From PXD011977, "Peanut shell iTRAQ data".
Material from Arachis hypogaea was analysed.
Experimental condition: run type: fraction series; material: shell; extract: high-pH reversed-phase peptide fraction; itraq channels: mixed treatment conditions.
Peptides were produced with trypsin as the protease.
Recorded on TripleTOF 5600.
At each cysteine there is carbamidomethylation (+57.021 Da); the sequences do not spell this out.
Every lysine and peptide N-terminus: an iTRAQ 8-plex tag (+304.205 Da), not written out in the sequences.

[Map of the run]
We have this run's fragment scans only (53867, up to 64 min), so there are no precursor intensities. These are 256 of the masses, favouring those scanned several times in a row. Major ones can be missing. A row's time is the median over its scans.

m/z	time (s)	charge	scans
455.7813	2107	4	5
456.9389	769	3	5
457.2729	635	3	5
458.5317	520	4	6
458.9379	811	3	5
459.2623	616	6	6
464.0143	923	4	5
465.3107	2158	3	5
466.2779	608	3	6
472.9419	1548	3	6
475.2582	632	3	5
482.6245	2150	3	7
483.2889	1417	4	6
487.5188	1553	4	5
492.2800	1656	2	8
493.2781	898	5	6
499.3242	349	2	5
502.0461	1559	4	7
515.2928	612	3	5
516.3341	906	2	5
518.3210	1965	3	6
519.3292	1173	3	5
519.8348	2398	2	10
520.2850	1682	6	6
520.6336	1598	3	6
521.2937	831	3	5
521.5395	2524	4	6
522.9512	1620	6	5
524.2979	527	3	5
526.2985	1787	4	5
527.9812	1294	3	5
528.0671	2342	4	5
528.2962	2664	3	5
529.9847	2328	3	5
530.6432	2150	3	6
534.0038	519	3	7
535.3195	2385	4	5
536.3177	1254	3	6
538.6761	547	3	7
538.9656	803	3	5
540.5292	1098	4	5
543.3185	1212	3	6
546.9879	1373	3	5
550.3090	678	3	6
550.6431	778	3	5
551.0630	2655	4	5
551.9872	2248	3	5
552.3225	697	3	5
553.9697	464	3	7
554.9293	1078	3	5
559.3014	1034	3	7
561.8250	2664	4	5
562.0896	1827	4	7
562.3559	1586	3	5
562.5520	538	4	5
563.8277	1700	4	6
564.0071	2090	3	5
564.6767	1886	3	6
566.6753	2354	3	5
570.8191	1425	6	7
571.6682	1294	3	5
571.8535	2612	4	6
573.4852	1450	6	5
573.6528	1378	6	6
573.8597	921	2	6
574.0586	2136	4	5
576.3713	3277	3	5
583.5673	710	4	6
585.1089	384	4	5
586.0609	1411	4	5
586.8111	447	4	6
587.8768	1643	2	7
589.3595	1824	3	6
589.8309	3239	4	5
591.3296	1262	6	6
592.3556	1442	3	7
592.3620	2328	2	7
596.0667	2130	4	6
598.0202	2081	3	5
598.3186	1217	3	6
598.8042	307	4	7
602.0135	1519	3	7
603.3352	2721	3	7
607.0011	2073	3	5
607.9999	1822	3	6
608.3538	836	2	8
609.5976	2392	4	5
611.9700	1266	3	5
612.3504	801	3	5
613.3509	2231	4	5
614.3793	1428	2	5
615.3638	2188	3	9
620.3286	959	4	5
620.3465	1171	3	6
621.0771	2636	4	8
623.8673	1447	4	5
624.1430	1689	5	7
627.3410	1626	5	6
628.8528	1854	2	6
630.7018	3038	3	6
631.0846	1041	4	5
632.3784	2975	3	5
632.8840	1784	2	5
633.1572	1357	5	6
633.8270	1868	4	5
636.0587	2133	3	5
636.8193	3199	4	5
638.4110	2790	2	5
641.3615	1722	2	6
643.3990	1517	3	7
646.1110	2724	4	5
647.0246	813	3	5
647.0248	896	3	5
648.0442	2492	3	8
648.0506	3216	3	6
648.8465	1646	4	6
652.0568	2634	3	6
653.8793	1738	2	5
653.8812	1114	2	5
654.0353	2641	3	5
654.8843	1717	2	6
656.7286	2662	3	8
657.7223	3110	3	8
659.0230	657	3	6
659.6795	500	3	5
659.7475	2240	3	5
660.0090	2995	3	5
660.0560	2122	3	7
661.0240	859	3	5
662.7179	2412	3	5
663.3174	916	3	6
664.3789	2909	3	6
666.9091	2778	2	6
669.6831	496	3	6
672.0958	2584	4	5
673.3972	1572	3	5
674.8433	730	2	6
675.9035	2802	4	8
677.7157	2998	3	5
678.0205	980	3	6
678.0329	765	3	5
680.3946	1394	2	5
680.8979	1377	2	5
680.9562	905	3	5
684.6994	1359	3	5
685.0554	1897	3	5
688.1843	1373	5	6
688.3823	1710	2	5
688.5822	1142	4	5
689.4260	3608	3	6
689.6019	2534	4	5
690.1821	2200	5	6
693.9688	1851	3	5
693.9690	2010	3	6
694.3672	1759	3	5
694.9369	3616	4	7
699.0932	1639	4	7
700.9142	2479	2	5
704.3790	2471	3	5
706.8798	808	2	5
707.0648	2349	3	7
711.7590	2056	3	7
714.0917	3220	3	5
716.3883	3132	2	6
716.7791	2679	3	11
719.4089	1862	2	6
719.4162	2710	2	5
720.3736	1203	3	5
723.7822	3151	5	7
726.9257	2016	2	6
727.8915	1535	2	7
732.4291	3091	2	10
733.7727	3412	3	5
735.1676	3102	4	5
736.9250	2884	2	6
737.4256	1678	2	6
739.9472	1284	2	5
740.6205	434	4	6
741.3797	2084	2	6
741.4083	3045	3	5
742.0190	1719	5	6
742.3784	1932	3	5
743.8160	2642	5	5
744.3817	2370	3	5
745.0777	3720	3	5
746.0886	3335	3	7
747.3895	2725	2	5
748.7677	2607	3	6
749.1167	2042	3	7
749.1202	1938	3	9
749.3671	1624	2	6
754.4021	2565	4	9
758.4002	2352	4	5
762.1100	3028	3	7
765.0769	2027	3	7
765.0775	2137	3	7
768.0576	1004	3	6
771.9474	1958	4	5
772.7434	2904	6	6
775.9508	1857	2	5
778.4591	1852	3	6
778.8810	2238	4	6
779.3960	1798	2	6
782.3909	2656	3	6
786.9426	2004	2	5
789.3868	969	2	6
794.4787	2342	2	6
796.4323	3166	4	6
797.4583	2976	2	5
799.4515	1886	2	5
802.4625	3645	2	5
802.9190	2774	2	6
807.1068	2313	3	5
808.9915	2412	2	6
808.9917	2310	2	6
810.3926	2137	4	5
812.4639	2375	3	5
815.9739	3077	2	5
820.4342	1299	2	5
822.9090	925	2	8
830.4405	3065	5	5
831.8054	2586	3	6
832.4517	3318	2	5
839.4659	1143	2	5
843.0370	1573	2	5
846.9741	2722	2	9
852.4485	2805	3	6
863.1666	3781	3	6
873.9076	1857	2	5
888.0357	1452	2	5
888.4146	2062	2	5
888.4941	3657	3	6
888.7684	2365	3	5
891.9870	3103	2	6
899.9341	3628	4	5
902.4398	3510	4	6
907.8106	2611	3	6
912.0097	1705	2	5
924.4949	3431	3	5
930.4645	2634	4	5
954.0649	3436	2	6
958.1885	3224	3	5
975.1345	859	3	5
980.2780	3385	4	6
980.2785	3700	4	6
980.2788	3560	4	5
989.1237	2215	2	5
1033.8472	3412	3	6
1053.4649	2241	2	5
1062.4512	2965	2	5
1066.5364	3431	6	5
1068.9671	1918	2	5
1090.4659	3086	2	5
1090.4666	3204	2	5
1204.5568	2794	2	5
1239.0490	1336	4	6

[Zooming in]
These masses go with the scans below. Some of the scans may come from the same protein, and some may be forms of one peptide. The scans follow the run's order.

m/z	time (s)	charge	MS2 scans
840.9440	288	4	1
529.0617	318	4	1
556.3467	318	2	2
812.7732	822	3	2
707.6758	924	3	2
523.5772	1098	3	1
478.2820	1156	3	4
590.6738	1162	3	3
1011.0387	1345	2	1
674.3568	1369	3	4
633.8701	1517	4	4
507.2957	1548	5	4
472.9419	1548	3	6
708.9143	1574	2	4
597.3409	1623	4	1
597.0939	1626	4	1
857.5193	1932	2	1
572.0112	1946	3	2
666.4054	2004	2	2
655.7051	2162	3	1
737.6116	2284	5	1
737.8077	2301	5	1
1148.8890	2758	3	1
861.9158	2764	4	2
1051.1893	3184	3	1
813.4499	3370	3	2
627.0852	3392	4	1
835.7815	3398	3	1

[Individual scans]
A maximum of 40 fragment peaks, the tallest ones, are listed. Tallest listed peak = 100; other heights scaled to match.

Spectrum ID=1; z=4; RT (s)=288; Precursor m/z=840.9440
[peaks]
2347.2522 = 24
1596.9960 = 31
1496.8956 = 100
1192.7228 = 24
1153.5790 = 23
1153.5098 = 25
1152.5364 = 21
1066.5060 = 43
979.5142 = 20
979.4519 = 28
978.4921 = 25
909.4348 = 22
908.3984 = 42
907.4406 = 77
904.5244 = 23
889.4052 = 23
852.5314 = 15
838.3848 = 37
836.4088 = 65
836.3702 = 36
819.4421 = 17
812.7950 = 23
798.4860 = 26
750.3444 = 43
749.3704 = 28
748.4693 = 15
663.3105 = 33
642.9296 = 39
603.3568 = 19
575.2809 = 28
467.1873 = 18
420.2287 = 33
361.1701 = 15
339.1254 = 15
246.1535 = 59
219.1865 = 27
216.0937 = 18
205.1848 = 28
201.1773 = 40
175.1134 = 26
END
Matches:
#1 DKKPDVPNANSQSSAASSSQSN[+0.9840]AR as its M+1 isotope, probability 60%
#2 DKKPDVPN[+0.9840]ANSQSSAASSSQSNAR as its M+1 isotope, probability 25%
Fragment matches (top candidate): [(246.1535, "y2"), (663.3105, "y6"), (750.3444, "y7"), (908.3984, "y9"), (979.4519, "y10"), (1153.5098, "y12"), (852.5314, "b2"), (642.9296, "b3++"), (1496.8956, "b5"), (798.4860, "b6++"), (216.0937, "y4-NH3++")]

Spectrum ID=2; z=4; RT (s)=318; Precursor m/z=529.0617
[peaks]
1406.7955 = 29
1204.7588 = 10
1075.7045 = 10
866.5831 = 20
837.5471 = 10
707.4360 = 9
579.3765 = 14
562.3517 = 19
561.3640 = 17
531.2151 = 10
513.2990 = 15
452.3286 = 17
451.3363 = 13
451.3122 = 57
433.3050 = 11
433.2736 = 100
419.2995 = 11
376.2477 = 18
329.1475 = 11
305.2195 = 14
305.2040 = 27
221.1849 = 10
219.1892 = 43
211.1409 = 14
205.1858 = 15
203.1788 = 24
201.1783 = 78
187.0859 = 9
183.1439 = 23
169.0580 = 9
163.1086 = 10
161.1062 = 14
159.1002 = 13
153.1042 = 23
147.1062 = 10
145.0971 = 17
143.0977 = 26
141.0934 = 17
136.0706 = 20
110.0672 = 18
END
Matches:
#1 QKPLESDAGQK, probability 99%
Fragment matches: [(451.3122, "y1"), (579.3765, "y2"), (707.4360, "y4"), (433.2736, "b1"), (1075.7045, "b4"), (1204.7588, "b5"), (1406.7955, "b7"), (433.3050, "y1-H2O"), (561.3640, "y2-H2O"), (562.3517, "y2-NH3")]

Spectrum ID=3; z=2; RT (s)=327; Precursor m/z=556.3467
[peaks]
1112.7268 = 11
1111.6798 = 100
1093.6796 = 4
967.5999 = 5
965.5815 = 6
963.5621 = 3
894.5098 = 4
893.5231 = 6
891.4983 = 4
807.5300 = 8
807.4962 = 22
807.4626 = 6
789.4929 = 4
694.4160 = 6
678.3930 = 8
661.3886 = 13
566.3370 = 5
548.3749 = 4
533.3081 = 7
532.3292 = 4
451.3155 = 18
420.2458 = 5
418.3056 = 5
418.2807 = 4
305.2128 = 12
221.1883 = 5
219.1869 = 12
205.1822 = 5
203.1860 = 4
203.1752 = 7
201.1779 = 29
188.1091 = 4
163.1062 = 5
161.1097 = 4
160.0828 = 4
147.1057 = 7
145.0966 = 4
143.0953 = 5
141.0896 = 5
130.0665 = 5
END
Matches:
#1 GGGGGAK, probability 40%
Fragment matches: [(451.3155, "y1"), (533.3081, "b4"), (305.2128, "tag ion")]

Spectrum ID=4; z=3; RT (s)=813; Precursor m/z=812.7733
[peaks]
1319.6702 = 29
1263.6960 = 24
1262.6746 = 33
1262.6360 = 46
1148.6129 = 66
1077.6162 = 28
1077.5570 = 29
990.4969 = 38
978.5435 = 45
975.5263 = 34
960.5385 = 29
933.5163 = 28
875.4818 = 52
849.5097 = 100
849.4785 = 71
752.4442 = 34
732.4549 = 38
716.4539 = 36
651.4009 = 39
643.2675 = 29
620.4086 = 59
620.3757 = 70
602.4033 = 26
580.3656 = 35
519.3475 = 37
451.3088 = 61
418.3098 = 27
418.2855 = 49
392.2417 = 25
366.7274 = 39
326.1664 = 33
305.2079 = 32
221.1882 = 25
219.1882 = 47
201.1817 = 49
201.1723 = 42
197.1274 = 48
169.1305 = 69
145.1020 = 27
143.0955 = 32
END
Matches:
#1 LTTPTDSGANPVEPTAEK, probability 99%
Fragment matches: [(580.3656, "y2"), (651.4009, "y3"), (752.4442, "y4"), (849.5097, "y5"), (978.5435, "y6"), (1077.6162, "y7"), (519.3475, "b2"), (933.5163, "b6"), (1077.5570, "b8"), (1148.6129, "b9"), (1262.6360, "b10"), (960.5385, "y6-H2O")]

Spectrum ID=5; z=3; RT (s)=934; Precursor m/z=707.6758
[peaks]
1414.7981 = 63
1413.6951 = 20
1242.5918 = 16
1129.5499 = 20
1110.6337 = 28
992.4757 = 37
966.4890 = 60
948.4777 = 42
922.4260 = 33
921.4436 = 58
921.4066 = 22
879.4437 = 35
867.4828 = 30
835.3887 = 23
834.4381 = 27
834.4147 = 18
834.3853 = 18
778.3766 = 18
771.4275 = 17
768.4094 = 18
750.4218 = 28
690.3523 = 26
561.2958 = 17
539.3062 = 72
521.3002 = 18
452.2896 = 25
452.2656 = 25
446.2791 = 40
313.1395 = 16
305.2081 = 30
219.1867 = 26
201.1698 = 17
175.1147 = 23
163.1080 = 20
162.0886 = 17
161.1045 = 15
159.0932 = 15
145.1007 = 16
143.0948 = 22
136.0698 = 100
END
Matches:
#1 FSPGGESYASGSEDGTIR, probability 99%
Fragment matches: [(446.2791, "y4"), (561.2958, "y5"), (690.3523, "y6"), (834.3853, "y8"), (921.4436, "y9"), (992.4757, "y10"), (1242.5918, "y12"), (835.3887, "y17++"), (452.2896, "b1"), (539.3062, "b2"), (750.4218, "b5"), (879.4437, "b6"), (966.4890, "b7"), (1129.5499, "b8"), (521.3002, "b2-H2O"), (948.4777, "b7-H2O"), (1413.6951, "b12-H2O")]

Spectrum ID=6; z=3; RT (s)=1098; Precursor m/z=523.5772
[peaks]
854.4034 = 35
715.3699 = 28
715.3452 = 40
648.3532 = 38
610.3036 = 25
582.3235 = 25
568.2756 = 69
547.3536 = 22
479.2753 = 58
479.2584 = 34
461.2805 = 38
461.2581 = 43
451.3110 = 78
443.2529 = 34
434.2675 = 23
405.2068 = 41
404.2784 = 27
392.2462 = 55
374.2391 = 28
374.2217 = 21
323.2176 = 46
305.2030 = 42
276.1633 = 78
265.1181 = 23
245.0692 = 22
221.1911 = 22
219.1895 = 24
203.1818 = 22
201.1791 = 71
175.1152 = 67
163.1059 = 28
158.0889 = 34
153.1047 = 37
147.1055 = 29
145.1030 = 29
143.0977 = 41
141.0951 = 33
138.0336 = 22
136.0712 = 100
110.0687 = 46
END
Matches:
#1 SSMEDFYETR, probability 99%
Fragment matches: [(276.1633, "y2"), (405.2068, "y3"), (568.2756, "y4"), (715.3452, "y5"), (392.2462, "b1"), (479.2753, "b2"), (854.4034, "b5"), (461.2581, "b2-H2O"), (582.3235, "a3")]

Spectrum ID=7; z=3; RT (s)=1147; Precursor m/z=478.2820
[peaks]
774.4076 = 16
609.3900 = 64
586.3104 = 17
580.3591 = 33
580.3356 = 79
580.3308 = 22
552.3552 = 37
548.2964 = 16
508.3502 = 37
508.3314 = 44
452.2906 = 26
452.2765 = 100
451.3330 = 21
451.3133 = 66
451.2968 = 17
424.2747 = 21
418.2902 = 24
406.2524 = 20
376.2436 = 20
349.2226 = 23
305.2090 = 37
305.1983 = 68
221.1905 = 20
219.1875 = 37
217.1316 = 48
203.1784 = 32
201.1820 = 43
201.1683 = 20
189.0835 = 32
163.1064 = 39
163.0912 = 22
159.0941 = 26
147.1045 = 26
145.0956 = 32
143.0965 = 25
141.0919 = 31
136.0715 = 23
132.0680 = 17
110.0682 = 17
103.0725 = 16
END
Matches:
#1 FQPFTGK, probability 95%
Fragment matches: [(451.3133, "y1"), (508.3314, "y2"), (609.3900, "y3"), (305.1983, "y3++"), (452.2765, "b1"), (580.3356, "b2"), (424.2747, "a1"), (552.3552, "a2"), (305.2090, "tag ion")]

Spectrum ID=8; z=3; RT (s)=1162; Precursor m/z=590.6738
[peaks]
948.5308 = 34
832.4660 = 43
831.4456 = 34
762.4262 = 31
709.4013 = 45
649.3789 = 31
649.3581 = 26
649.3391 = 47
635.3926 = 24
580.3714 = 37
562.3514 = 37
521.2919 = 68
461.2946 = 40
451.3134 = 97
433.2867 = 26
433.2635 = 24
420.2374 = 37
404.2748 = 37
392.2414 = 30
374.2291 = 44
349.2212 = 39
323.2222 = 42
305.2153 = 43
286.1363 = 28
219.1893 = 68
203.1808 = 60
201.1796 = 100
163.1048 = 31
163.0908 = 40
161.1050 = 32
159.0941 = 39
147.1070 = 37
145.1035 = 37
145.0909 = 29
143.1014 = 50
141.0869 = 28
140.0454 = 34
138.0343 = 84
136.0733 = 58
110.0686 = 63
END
Matches:
#1 SEQLSVLEEK, probability 99%
Fragment matches: [(451.3134, "y1"), (580.3714, "y2"), (709.4013, "y3"), (392.2414, "b1"), (521.2919, "b2"), (649.3391, "b3"), (762.4262, "b4"), (948.5308, "b6"), (562.3514, "y2-H2O"), (831.4456, "b5-H2O")]

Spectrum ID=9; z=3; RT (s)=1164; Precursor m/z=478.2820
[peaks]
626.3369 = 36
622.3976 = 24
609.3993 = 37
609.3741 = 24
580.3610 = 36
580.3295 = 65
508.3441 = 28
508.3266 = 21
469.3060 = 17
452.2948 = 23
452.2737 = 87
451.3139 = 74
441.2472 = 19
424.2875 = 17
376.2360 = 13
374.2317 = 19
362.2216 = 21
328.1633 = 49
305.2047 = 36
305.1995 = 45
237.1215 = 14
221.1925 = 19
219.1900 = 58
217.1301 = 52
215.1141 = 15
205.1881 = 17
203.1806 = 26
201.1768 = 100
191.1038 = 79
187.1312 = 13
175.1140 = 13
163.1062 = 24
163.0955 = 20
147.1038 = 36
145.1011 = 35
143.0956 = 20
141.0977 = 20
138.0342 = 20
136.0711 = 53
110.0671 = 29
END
The same precursor as scan 7 and at about the same time. The peaks in common include that scan's b1, b2, y1, y2, y3 and y3++.
Matches:
#1 FQPFTGK, probability 95%
Fragment matches: [(451.3139, "y1"), (508.3441, "y2"), (609.3993, "y3"), (305.1995, "y3++"), (452.2737, "b1"), (580.3295, "b2"), (424.2875, "a1")]

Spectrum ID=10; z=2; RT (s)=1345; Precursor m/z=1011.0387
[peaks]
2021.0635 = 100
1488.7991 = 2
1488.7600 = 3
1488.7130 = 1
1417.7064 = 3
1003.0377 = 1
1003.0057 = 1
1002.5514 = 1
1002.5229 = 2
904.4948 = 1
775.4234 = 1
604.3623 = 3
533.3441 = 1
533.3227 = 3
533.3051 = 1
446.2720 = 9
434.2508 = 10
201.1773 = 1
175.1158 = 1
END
Matches:
#1 EVAGNENSLEIDSLAR, probability 90%
Fragment matches: [(175.1158, "y1"), (446.2720, "y4"), (1417.7064, "y13"), (1488.7130, "y14"), (434.2508, "b1"), (533.3227, "b2"), (604.3623, "b3"), (775.4234, "b5"), (1002.5229, "parent-NH3++")]

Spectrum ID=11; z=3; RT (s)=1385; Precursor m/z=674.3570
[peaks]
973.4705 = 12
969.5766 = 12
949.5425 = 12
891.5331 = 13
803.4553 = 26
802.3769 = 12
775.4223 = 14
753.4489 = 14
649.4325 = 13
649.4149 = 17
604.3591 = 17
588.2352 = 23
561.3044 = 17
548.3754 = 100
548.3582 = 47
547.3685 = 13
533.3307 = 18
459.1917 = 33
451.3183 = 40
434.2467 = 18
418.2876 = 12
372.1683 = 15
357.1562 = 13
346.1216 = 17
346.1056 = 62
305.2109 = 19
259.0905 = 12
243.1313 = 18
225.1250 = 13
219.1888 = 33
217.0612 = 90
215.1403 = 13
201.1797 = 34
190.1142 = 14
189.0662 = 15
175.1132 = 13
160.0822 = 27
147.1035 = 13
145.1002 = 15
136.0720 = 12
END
The same neutral mass as scan 10, at another charge. Shared peaks include scan 10's b1, b2, b3 and b5.
Matches:
#1 EVAGNENSLEIDSLAR, probability 90%
Fragment matches: [(561.3044, "y5"), (434.2467, "b1"), (533.3307, "b2"), (604.3591, "b3"), (775.4223, "b5"), (305.2109, "tag ion")]

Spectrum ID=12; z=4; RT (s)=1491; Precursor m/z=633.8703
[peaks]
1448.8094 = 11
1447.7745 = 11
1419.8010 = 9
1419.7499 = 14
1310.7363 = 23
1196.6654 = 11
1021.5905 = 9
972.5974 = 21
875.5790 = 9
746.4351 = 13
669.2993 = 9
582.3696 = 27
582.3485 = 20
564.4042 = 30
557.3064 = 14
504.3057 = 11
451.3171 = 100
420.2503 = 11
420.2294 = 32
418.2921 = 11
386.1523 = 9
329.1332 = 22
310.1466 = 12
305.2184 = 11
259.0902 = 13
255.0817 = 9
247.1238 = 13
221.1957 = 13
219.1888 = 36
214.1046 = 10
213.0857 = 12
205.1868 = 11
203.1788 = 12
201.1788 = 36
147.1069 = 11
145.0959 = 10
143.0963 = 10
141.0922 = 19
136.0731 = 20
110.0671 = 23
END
Matches:
#1 DHIYLHLNHLPPDVLK, probability 90%
Fragment matches: [(451.3171, "y1"), (564.4042, "y2"), (972.5974, "y6"), (557.3064, "b2"), (1196.6654, "b7"), (1310.7363, "b8"), (1447.7745, "b9"), (136.0731, "immonium Y")]

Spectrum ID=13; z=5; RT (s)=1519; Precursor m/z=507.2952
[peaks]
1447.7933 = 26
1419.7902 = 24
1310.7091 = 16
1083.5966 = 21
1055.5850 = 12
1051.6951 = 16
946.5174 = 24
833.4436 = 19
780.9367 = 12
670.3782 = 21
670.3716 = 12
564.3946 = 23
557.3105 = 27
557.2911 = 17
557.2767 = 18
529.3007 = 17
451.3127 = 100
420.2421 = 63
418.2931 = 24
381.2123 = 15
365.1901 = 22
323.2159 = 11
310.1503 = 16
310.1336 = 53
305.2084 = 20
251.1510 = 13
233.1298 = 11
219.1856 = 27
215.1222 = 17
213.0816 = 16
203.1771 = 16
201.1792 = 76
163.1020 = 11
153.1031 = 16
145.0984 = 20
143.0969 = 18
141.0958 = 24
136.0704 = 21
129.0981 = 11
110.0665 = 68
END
Same neutral mass as scan 12, at another charge and at about the same time. The peaks in common include scan 12's b8, b9, y1 and y2.
Matches:
#1 DHIYLHLNHLPPDVLK, probability 99%
Fragment matches: [(451.3127, "y1"), (564.3946, "y2"), (420.2421, "b1"), (557.2911, "b2"), (670.3782, "b3"), (833.4436, "b4"), (946.5174, "b5"), (1083.5966, "b6"), (1310.7091, "b8"), (1447.7933, "b9"), (780.9367, "b10++"), (529.3007, "a2"), (1055.5850, "a6"), (365.1901, "int. HLN"), (305.2084, "tag ion")]

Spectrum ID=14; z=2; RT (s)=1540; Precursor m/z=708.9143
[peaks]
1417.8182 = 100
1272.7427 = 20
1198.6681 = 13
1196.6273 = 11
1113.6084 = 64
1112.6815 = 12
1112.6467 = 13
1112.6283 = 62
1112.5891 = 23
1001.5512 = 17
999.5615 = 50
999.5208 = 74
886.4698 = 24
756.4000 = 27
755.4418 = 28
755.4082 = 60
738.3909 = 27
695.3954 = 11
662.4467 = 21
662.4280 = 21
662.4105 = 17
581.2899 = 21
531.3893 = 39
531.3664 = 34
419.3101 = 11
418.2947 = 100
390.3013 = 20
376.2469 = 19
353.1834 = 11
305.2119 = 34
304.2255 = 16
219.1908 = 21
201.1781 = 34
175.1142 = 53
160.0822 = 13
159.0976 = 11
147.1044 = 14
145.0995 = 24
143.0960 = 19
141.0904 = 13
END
Matches:
#1 IIMPPSALDR, probability 90%
Fragment matches: [(755.4082, "y7"), (999.5208, "y9"), (418.2947, "b1"), (531.3893, "b2"), (662.4280, "b3"), (738.3909, "y7-NH3"), (390.3013, "a1"), (353.1834, "int. PPSA"), (305.2119, "tag ion")]

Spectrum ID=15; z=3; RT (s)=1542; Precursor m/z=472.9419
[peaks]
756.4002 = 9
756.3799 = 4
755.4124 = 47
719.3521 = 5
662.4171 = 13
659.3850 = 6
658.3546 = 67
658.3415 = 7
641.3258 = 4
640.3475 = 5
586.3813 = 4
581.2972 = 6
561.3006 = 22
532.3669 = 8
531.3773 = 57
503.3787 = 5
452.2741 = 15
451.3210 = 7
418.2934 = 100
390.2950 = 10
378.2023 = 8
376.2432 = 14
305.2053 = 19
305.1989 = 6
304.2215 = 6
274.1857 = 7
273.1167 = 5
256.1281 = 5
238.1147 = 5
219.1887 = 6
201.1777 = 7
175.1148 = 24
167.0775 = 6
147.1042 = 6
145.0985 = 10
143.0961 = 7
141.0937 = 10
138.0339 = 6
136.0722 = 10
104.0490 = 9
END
The same neutral mass as scan 14, at another charge and at about the same time. The peaks in common include scan 14's b1, b2, b3 and y7.
Matches:
#1 IIMPPSALDR, probability 99%
Fragment matches: [(175.1148, "y1"), (561.3006, "y5"), (658.3546, "y6"), (755.4124, "y7"), (378.2023, "y7++"), (418.2934, "b1"), (531.3773, "b2"), (662.4171, "b3"), (273.1167, "y2-NH3"), (640.3475, "y6-H2O"), (641.3258, "y6-NH3"), (390.2950, "a1"), (503.3787, "a2"), (256.1281, "int. PSA")]

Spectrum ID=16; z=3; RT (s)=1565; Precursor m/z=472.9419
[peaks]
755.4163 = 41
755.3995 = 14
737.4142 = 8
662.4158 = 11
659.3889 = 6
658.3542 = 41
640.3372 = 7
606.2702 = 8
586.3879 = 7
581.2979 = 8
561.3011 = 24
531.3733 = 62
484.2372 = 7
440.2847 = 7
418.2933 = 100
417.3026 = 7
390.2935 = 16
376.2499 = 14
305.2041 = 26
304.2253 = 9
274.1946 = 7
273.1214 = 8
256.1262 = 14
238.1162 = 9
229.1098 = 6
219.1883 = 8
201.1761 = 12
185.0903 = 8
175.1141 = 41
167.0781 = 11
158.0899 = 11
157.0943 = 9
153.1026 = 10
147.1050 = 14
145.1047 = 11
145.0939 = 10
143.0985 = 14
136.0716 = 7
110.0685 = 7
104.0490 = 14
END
Same precursor as scan 15 and at about the same time. Shared peaks include scan 15's b1, b2, b3, y5, y6 and y7.
Matches:
#1 IIMPPSALDR, probability 99%
Fragment matches: [(561.3011, "y5"), (658.3542, "y6"), (755.3995, "y7"), (418.2933, "b1"), (531.3733, "b2"), (662.4158, "b3"), (158.0899, "y1-NH3"), (273.1214, "y2-NH3"), (640.3372, "y6-H2O"), (390.2935, "a1"), (157.0943, "int. PS-CO"), (185.0903, "int. PS"), (238.1162, "int. PSA-H2O"), (256.1262, "int. PSA"), (484.2372, "int. PSALD")]

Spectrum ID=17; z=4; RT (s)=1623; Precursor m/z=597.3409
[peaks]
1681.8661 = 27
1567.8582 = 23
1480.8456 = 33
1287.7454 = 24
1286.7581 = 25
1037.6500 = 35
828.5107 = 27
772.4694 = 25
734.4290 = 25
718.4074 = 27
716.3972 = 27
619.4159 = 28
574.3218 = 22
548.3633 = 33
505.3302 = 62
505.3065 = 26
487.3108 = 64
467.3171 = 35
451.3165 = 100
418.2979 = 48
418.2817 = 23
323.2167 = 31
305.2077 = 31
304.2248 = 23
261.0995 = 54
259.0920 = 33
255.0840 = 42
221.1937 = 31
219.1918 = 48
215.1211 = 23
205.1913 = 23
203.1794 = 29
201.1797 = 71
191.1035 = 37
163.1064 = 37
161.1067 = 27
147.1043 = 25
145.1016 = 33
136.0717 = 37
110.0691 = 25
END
Matches:
#1 LSLSNSN[+0.9840]SQISVFRPK, probability 30%
#2 LSLSN[+0.9840]SNSQISVFRPK, probability 30%
#3 LSLSNSNSQISVFRPK as its M+1 isotope, probability 5%
Fragment matches (top candidate): [(451.3165, "y1"), (548.3633, "y2"), (1037.6500, "y6"), (1480.8456, "y10"), (1567.8582, "y11"), (418.2979, "b1"), (505.3302, "b2"), (487.3108, "b2-H2O")]

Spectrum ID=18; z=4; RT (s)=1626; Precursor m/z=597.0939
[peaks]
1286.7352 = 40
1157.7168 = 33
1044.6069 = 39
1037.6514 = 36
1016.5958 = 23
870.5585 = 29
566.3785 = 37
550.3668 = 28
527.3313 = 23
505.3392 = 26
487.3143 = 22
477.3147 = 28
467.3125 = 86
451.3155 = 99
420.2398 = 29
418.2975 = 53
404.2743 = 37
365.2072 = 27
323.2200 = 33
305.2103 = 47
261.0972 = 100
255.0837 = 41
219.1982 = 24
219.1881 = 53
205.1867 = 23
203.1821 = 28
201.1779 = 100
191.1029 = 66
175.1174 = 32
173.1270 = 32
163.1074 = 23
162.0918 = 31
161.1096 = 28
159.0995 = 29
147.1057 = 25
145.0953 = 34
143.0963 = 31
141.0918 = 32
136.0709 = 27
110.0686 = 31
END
Matches:
#1 LSLSNSNSQISVFRPK, probability 60%
Fragment matches: [(451.3155, "y1"), (1037.6514, "y6"), (418.2975, "b1"), (487.3143, "b2-H2O"), (305.2103, "tag ion")]

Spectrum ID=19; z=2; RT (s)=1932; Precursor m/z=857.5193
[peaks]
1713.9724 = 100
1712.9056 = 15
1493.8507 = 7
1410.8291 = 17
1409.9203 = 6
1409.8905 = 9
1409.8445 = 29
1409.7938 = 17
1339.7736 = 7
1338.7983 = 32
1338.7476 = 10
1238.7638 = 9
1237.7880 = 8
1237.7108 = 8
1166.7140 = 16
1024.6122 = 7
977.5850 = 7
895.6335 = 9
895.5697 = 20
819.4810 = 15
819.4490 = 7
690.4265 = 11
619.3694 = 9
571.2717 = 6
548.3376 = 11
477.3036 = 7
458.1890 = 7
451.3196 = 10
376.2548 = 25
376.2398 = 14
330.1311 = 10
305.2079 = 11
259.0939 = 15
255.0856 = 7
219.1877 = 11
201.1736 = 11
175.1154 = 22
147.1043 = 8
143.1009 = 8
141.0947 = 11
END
Matches:
#1 ATAAAEPLLLNAVR, probability 90%
Fragment matches: [(895.5697, "y8"), (1024.6122, "y9"), (1237.7108, "y12"), (1338.7983, "y13"), (376.2548, "b1"), (477.3036, "b2"), (548.3376, "b3"), (619.3694, "b4"), (819.4490, "b6")]

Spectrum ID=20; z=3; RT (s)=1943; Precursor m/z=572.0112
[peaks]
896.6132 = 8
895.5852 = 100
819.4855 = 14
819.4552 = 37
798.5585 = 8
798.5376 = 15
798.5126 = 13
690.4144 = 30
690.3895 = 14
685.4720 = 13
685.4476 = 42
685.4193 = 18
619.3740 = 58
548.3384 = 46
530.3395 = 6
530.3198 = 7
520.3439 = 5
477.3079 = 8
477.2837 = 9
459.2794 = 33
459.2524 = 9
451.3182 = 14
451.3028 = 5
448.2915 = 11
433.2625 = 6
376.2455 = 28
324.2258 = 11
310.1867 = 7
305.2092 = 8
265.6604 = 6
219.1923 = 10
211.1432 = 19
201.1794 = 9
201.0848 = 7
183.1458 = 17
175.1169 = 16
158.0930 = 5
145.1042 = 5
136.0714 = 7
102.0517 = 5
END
The same neutral mass as scan 19, in a different charge state and at about the same time. Recurring here: scan 19's b1, b3, b4, b6 and y8.
Matches:
#1 ATAAAEPLLLNAVR, probability 99%
Fragment matches: [(175.1169, "y1"), (685.4476, "y6"), (798.5126, "y7"), (895.5852, "y8"), (448.2915, "y8++"), (376.2455, "b1"), (548.3384, "b3"), (619.3740, "b4"), (690.4144, "b5"), (819.4552, "b6"), (158.0930, "y1-NH3"), (459.2794, "b2-H2O"), (530.3198, "b3-H2O"), (520.3439, "a3"), (211.1432, "int. PL")]

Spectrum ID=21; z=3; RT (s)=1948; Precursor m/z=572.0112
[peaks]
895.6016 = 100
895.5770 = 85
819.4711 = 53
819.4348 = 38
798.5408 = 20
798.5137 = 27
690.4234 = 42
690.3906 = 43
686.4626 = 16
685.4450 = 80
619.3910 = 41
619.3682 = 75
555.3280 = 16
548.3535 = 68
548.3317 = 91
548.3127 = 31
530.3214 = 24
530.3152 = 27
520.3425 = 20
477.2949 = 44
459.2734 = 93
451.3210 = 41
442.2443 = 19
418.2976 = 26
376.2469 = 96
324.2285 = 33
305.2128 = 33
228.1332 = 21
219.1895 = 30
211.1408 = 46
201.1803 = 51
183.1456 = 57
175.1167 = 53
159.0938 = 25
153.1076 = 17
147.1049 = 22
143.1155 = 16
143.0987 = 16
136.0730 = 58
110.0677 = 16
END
The same precursor as scan 20 and at about the same time. Recurring here: scan 20's b1, b3, b4, y1, y7 and y8.
Matches:
#1 ATAAAEPLLLNAVR, probability 99%
Fragment matches: [(175.1167, "y1"), (798.5137, "y7"), (895.5770, "y8"), (376.2469, "b1"), (477.2949, "b2"), (548.3317, "b3"), (619.3682, "b4"), (819.4348, "b6"), (442.2443, "y4-NH3"), (555.3280, "y5-NH3"), (530.3214, "b3-H2O"), (520.3425, "a3"), (211.1408, "int. PL"), (228.1332, "int. LN"), (324.2285, "int. PLL"), (305.2128, "tag ion")]

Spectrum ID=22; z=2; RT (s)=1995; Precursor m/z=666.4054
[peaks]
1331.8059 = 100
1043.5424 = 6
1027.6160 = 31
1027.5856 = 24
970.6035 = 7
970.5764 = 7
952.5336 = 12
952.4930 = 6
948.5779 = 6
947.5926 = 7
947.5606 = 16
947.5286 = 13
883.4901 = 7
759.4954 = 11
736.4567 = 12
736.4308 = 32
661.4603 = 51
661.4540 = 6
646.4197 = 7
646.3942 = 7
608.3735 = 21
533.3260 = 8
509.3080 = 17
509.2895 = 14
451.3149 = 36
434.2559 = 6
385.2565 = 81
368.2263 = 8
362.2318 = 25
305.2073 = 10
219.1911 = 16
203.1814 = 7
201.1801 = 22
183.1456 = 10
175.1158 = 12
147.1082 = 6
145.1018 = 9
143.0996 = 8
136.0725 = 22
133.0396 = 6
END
Matches:
#1 GPIIFDPIR, probability 90%
Fragment matches: [(175.1158, "y1"), (385.2565, "y3"), (970.5764, "y8"), (362.2318, "b1"), (947.5606, "b6"), (368.2263, "y3-NH3"), (1331.8059, "parent")]

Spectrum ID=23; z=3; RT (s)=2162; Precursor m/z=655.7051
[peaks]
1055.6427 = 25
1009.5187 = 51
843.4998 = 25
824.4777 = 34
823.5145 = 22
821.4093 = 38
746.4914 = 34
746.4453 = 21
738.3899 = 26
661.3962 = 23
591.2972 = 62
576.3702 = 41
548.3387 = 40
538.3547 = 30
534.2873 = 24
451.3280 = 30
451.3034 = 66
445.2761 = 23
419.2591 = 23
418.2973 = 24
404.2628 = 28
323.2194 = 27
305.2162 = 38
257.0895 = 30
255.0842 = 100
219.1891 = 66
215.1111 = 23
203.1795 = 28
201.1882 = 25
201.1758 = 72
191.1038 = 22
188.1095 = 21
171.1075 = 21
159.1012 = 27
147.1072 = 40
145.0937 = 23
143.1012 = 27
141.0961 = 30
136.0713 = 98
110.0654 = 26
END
Matches:
#1 NDGFTLGIAFSSK, probability 99%
Fragment matches: [(451.3280, "y1"), (538.3547, "y2"), (843.4998, "y5"), (419.2591, "b1"), (534.2873, "b2"), (591.2972, "b3"), (738.3899, "b4"), (1009.5187, "b7"), (821.4093, "b5-H2O"), (305.2162, "tag ion")]

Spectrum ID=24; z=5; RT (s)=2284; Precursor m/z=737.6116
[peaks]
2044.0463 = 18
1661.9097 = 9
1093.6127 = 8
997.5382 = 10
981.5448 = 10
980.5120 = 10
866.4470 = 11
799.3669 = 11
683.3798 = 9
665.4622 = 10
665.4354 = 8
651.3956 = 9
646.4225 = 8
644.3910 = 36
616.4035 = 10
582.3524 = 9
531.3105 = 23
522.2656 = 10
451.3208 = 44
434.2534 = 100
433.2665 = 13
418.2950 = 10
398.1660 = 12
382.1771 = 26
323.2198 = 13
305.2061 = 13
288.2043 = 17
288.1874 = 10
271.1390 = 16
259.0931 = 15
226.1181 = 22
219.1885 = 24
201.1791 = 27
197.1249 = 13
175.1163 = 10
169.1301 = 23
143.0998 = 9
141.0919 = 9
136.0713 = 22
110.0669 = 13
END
Matches:
#1 EPIPVLPTVHYNMGGIPTNYHGEVVTIK, probability 60%
Fragment matches: [(451.3208, "y1"), (665.4622, "y3"), (1661.9097, "y12"), (434.2534, "b1"), (531.3105, "b2"), (644.3910, "b3"), (616.4035, "a3")]

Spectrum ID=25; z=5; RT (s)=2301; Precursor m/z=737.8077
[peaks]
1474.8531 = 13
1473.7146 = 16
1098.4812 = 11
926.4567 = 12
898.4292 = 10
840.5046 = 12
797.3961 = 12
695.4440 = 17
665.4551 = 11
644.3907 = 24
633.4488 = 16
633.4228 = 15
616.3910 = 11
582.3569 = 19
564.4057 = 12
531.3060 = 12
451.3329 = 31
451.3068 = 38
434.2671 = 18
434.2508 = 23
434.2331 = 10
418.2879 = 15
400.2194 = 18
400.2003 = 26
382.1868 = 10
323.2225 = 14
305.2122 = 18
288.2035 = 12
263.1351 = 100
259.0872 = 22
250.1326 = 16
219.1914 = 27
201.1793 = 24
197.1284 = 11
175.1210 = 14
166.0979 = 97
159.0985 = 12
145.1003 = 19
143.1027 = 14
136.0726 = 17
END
Matches:
#1 EPIPVLPTVHYNMGGIPTNYHGEVVTIK as its M+1 isotope, probability 25%
#2 EPIPVLPTVHYN[+0.9840]MGGIPTNYHGEVVTIK, probability 15%
#3 EPIPVLPTVHYNMGGIPTN[+0.9840]YHGEVVTIK, probability 15%
A deamidated peptide is hard to tell from a heavier isotope of the unmodified one.
Fragment matches (top candidate): [(564.4057, "y2"), (665.4551, "y3"), (434.2508, "b1"), (531.3060, "b2"), (644.3907, "b3"), (840.5046, "b5"), (616.3910, "a3"), (305.2122, "tag ion")]

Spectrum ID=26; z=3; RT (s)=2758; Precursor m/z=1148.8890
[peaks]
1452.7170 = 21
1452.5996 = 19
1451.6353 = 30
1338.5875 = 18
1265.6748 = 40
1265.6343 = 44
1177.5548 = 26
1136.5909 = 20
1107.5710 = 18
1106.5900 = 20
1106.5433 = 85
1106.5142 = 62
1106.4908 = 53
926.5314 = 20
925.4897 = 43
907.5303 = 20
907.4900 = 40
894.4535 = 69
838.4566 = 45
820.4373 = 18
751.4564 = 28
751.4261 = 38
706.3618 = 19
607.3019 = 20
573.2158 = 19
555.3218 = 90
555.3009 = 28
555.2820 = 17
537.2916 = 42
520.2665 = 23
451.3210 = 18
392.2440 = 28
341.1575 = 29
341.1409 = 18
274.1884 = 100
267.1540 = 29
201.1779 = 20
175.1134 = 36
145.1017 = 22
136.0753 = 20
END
Matches:
#1 SYPVSSPNEYSLFFANCAPDTSVSMDVR, probability 90%
Fragment matches: [(274.1884, "y2"), (706.3618, "y6"), (1106.5142, "y10"), (1177.5548, "y11"), (1451.6353, "y13"), (392.2440, "b1"), (555.3009, "b2"), (751.4261, "b4"), (838.4566, "b5"), (925.4897, "b6"), (1136.5909, "b8"), (1265.6343, "b9"), (1338.5875, "y24-H2O++"), (537.2916, "b2-H2O"), (820.4373, "b5-H2O"), (907.4900, "b6-H2O"), (136.0753, "immonium Y")]

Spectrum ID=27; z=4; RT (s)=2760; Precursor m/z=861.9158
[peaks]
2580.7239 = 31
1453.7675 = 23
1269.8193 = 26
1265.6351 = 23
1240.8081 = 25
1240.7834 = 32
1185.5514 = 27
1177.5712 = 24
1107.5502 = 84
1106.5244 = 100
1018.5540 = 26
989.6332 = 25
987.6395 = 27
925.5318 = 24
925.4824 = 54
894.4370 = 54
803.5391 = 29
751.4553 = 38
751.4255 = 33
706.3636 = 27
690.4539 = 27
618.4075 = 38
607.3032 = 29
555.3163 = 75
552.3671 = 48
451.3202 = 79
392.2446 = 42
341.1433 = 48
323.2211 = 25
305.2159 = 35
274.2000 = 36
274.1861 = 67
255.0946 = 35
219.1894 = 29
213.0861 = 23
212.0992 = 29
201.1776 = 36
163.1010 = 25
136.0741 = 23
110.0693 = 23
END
The same neutral mass as scan 26, at another charge and at about the same time. The peaks in common include scan 26's b1, b4, b6, b9, y2, y6, y10 and y11.
Matches:
#1 SYPVSSPNEYSLFFANCAPDTSVSMDVR, probability 90%
Fragment matches: [(274.1861, "y2"), (706.3636, "y6"), (894.4370, "y8"), (1106.5244, "y10"), (1177.5712, "y11"), (392.2446, "b1"), (555.3163, "b2"), (751.4255, "b4"), (925.4824, "b6"), (1265.6351, "b9"), (136.0741, "immonium Y"), (305.2159, "tag ion")]

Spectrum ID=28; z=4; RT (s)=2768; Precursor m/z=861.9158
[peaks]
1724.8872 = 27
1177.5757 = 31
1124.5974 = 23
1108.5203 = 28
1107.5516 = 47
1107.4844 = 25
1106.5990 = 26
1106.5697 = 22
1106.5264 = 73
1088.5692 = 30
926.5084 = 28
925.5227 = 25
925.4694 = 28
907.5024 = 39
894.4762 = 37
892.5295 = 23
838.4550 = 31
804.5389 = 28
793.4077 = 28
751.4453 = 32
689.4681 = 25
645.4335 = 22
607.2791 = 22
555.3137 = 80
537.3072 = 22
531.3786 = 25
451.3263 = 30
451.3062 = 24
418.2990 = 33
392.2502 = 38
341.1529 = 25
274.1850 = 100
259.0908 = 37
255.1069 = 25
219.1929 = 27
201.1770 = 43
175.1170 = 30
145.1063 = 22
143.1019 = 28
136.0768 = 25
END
The same precursor as scan 27 and at about the same time. Recurring here: scan 27's b1, b2, b6, y2 and y10.
Matches:
#1 SYPVSSPNEYSLFFANCAPDTSVSMDVR, probability 90%
Fragment matches: [(175.1170, "y1"), (274.1850, "y2"), (607.2791, "y5"), (1106.5264, "y10"), (392.2502, "b1"), (555.3137, "b2"), (838.4550, "b5"), (925.4694, "b6"), (537.3072, "b2-H2O"), (136.0768, "immonium Y")]

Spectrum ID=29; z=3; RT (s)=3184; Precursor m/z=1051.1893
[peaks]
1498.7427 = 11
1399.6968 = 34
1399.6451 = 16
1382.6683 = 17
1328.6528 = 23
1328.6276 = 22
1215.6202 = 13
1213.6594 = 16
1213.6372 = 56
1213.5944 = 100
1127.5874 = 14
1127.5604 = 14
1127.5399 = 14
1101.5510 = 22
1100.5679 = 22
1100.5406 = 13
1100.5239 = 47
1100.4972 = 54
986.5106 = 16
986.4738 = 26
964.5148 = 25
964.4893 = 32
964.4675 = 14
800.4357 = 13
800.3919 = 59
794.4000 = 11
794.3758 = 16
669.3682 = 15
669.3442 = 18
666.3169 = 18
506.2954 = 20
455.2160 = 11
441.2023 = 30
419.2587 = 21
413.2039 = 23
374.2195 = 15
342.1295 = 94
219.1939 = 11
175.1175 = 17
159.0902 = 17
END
Matches:
#1 NSYMWNLPEDVVANSYGLQYEQAR, probability 99%
Fragment matches: [(175.1175, "y1"), (374.2195, "y3"), (666.3169, "y5"), (794.3758, "y6"), (964.4893, "y8"), (1127.5399, "y9"), (1328.6276, "y11"), (1399.6451, "y12"), (1498.7427, "y13"), (419.2587, "b1"), (506.2954, "b2"), (669.3442, "b3"), (800.3919, "b4"), (986.4738, "b5"), (1100.5239, "b6"), (1213.5944, "b7"), (342.1295, "int. PED"), (441.2023, "int. PEDV"), (455.2160, "int. LPED"), (159.0902, "immonium W")]

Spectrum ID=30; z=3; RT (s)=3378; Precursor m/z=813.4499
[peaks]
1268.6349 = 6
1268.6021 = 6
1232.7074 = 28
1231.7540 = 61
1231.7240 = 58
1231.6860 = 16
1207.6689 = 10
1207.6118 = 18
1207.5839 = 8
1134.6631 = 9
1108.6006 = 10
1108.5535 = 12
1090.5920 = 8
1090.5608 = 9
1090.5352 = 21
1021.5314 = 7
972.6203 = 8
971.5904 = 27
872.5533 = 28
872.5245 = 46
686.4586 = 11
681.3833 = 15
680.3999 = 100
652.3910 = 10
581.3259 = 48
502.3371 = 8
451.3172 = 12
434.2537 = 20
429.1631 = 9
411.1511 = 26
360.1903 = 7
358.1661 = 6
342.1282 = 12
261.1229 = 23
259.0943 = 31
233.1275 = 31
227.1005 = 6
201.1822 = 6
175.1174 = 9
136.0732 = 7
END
Matches:
#1 EFVPEDSVPYVGEALTILR, probability 99%
Fragment matches: [(175.1174, "y1"), (502.3371, "y4"), (686.4586, "y6"), (872.5245, "y8"), (971.5904, "y9"), (1134.6631, "y10"), (1231.6860, "y11"), (434.2537, "b1"), (581.3259, "b2"), (680.3999, "b3"), (1021.5314, "b6"), (1108.5535, "b7"), (1207.6118, "b8"), (1090.5352, "b7-H2O"), (652.3910, "a3"), (233.1275, "int. PY-CO"), (261.1229, "int. PY"), (342.1282, "int. PED"), (360.1903, "int. VPY"), (429.1631, "int. PEDS"), (136.0732, "immonium Y")]

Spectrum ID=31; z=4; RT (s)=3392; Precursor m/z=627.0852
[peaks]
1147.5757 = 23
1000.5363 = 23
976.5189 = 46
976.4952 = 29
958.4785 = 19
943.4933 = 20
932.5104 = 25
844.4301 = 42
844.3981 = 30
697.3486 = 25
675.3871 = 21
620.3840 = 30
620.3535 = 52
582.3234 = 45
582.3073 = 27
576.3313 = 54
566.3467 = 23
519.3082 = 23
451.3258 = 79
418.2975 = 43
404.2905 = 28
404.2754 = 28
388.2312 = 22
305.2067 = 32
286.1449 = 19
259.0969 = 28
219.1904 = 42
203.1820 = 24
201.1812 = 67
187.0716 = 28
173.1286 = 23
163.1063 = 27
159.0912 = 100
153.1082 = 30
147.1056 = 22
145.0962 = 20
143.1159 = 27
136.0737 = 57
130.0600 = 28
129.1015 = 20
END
Matches:
#1 VDGVDGEIVGLFGVFDGHGGVR, probability 99%
Fragment matches: [(388.2312, "y4"), (582.3073, "y6"), (697.3486, "y7"), (844.3981, "y8"), (943.4933, "y9"), (1147.5757, "y11"), (404.2754, "b1"), (519.3082, "b2"), (576.3313, "b3"), (675.3871, "b4"), (976.4952, "b7"), (958.4785, "b7-H2O")]

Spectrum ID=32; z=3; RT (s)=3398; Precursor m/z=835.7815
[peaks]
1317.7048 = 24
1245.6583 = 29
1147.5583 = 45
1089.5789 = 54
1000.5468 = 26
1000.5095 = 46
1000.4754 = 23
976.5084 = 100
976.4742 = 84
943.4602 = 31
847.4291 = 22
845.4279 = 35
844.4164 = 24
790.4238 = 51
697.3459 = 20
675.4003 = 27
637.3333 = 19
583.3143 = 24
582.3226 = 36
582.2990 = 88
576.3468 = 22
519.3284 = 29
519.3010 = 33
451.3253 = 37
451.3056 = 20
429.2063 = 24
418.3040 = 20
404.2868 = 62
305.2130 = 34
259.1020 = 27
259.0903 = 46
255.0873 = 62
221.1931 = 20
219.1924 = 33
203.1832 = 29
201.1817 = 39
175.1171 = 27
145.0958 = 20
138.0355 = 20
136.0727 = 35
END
The same neutral mass as scan 31, at another charge and at about the same time. Recurring here: scan 31's b2, b4, b7, y7, y8 and y11.
Matches:
#1 VDGVDGEIVGLFGVFDGHGGVR, probability 99%
Fragment matches: [(175.1171, "y1"), (697.3459, "y7"), (844.4164, "y8"), (943.4602, "y9"), (1000.5095, "y10"), (1147.5583, "y11"), (404.2868, "b1"), (519.3010, "b2"), (675.4003, "b4"), (790.4238, "b5"), (976.4742, "b7"), (1089.5789, "b8"), (1245.6583, "b10"), (305.2130, "tag ion")]

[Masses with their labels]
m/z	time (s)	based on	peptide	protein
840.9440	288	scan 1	DKKPDVPNANSQSSAASSSQSN[+0.9840]AR as its M+1 isotope (uncertain)	Ubiquitin fusion degradation protein (A0A444ZU76)
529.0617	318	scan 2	QKPLESDAGQK	Succinate dehydrogenase [ubiquinone] flavoprotein subunit, mitochondrial (A0A444WS55)
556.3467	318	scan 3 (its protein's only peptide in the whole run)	GGGGGAK (only a guess)	HMA domain-containing protein (A0A445BKJ7), if the peptide is right (rests on one peptide)
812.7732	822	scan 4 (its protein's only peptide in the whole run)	LTTPTDSGANPVEPTAEK	RanBD1 domain-containing protein (A0A445CIJ3) (rests on one peptide)
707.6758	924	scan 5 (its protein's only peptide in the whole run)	FSPGGESYASGSEDGTIR	Serine-threonine kinase receptor-associated protein (A0A444WXJ6) (rests on one peptide)
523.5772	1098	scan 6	SSMEDFYETR	protein-serine/threonine phosphatase (A0A444X637)
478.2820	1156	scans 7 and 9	FQPFTGK	Ubiquitin fusion degradation protein (A0A444ZU76)
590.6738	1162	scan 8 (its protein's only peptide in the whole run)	SEQLSVLEEK	Luc7-like protein (A0A445A7D7) (rests on one peptide)
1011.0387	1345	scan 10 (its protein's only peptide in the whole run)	EVAGNENSLEIDSLAR	Cysteine proteinase inhibitor (A0A444ZB82) (rests on one peptide)
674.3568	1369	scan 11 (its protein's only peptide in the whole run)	EVAGNENSLEIDSLAR	Cysteine proteinase inhibitor (A0A444ZB82) (rests on one peptide)
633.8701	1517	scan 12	DHIYLHLNHLPPDVLK	Succinate dehydrogenase [ubiquinone] flavoprotein subunit, mitochondrial (A0A444WS55)
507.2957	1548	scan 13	DHIYLHLNHLPPDVLK	Succinate dehydrogenase [ubiquinone] flavoprotein subunit, mitochondrial (A0A444WS55)
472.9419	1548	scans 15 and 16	IIMPPSALDR	Ubiquitin fusion degradation protein (A0A444ZU76)
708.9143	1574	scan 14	IIMPPSALDR	Ubiquitin fusion degradation protein (A0A444ZU76)
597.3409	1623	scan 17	LSLSNSN[+0.9840]SQISVFRPK (only a guess)	Expp1 protein (A0A445E7Q2), if the peptide is right
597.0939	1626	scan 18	LSLSNSNSQISVFRPK (uncertain)	Expp1 protein (A0A445E7Q2), if the peptide is right
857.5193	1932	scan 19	ATAAAEPLLLNAVR	Uroporphyrinogen decarboxylase (A0A444YDT6)
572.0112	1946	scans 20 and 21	ATAAAEPLLLNAVR	Uroporphyrinogen decarboxylase (A0A444YDT6)
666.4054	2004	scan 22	GPIIFDPIR	Uroporphyrinogen decarboxylase (A0A444YDT6)
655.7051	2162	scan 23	NDGFTLGIAFSSK	Expp1 protein (A0A445E7Q2)
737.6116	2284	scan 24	EPIPVLPTVHYNMGGIPTNYHGEVVTIK (uncertain)	Succinate dehydrogenase [ubiquinone] flavoprotein subunit, mitochondrial (A0A444WS55), if the peptide is right
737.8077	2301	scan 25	EPIPVLPTVHYNMGGIPTNYHGEVVTIK as its M+1 isotope (only a guess)	Succinate dehydrogenase [ubiquinone] flavoprotein subunit, mitochondrial (A0A444WS55), if the peptide is right
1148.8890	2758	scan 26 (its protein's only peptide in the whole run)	SYPVSSPNEYSLFFANCAPDTSVSMDVR	Protein GPR107 (A0A444YMW9) (rests on one peptide)
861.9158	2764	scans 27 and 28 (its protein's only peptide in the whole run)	SYPVSSPNEYSLFFANCAPDTSVSMDVR	Protein GPR107 (A0A444YMW9) (rests on one peptide)
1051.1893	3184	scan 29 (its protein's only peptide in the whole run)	NSYMWNLPEDVVANSYGLQYEQAR	Cupin type-1 domain-containing protein (A0A445CPS9) (rests on one peptide)
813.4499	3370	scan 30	EFVPEDSVPYVGEALTILR	Uroporphyrinogen decarboxylase (A0A444YDT6)
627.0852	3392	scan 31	VDGVDGEIVGLFGVFDGHGGVR	protein-serine/threonine phosphatase (A0A444X637)
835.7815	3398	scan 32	VDGVDGEIVGLFGVFDGHGGVR	protein-serine/threonine phosphatase (A0A444X637)

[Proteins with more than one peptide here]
- Scans 1, 7, 9, 14, 15 and 16: 3 peptides of Ubiquitin fusion degradation protein (Ahy_B03g062462, A0A444ZU76). These scans cover residues 63-72, 273-296 and 333-339 of its 345 residues.
- Scans 2, 12 and 13: 2 peptides of Succinate dehydrogenase [ubiquinone] flavoprotein subunit, mitochondrial (Ahy_Scaffold1g106774, A0A444WS55). These scans cover residues 348-363 and 471-481 of its 634 residues. Scans 24 and 25 may belong here too.
- Scans 6, 31 and 32: 2 peptides of protein-serine/threonine phosphatase (Ahy_B10g104649, A0A444X637). These scans cover residues 89-120 of its 361 residues.
- Scans 19, 20, 21, 22 and 30: 3 peptides of Uroporphyrinogen decarboxylase (Ahy_B07g088154, A0A444YDT6). These scans cover residues 53-66, 176-184 and 194-212 of its 427 residues.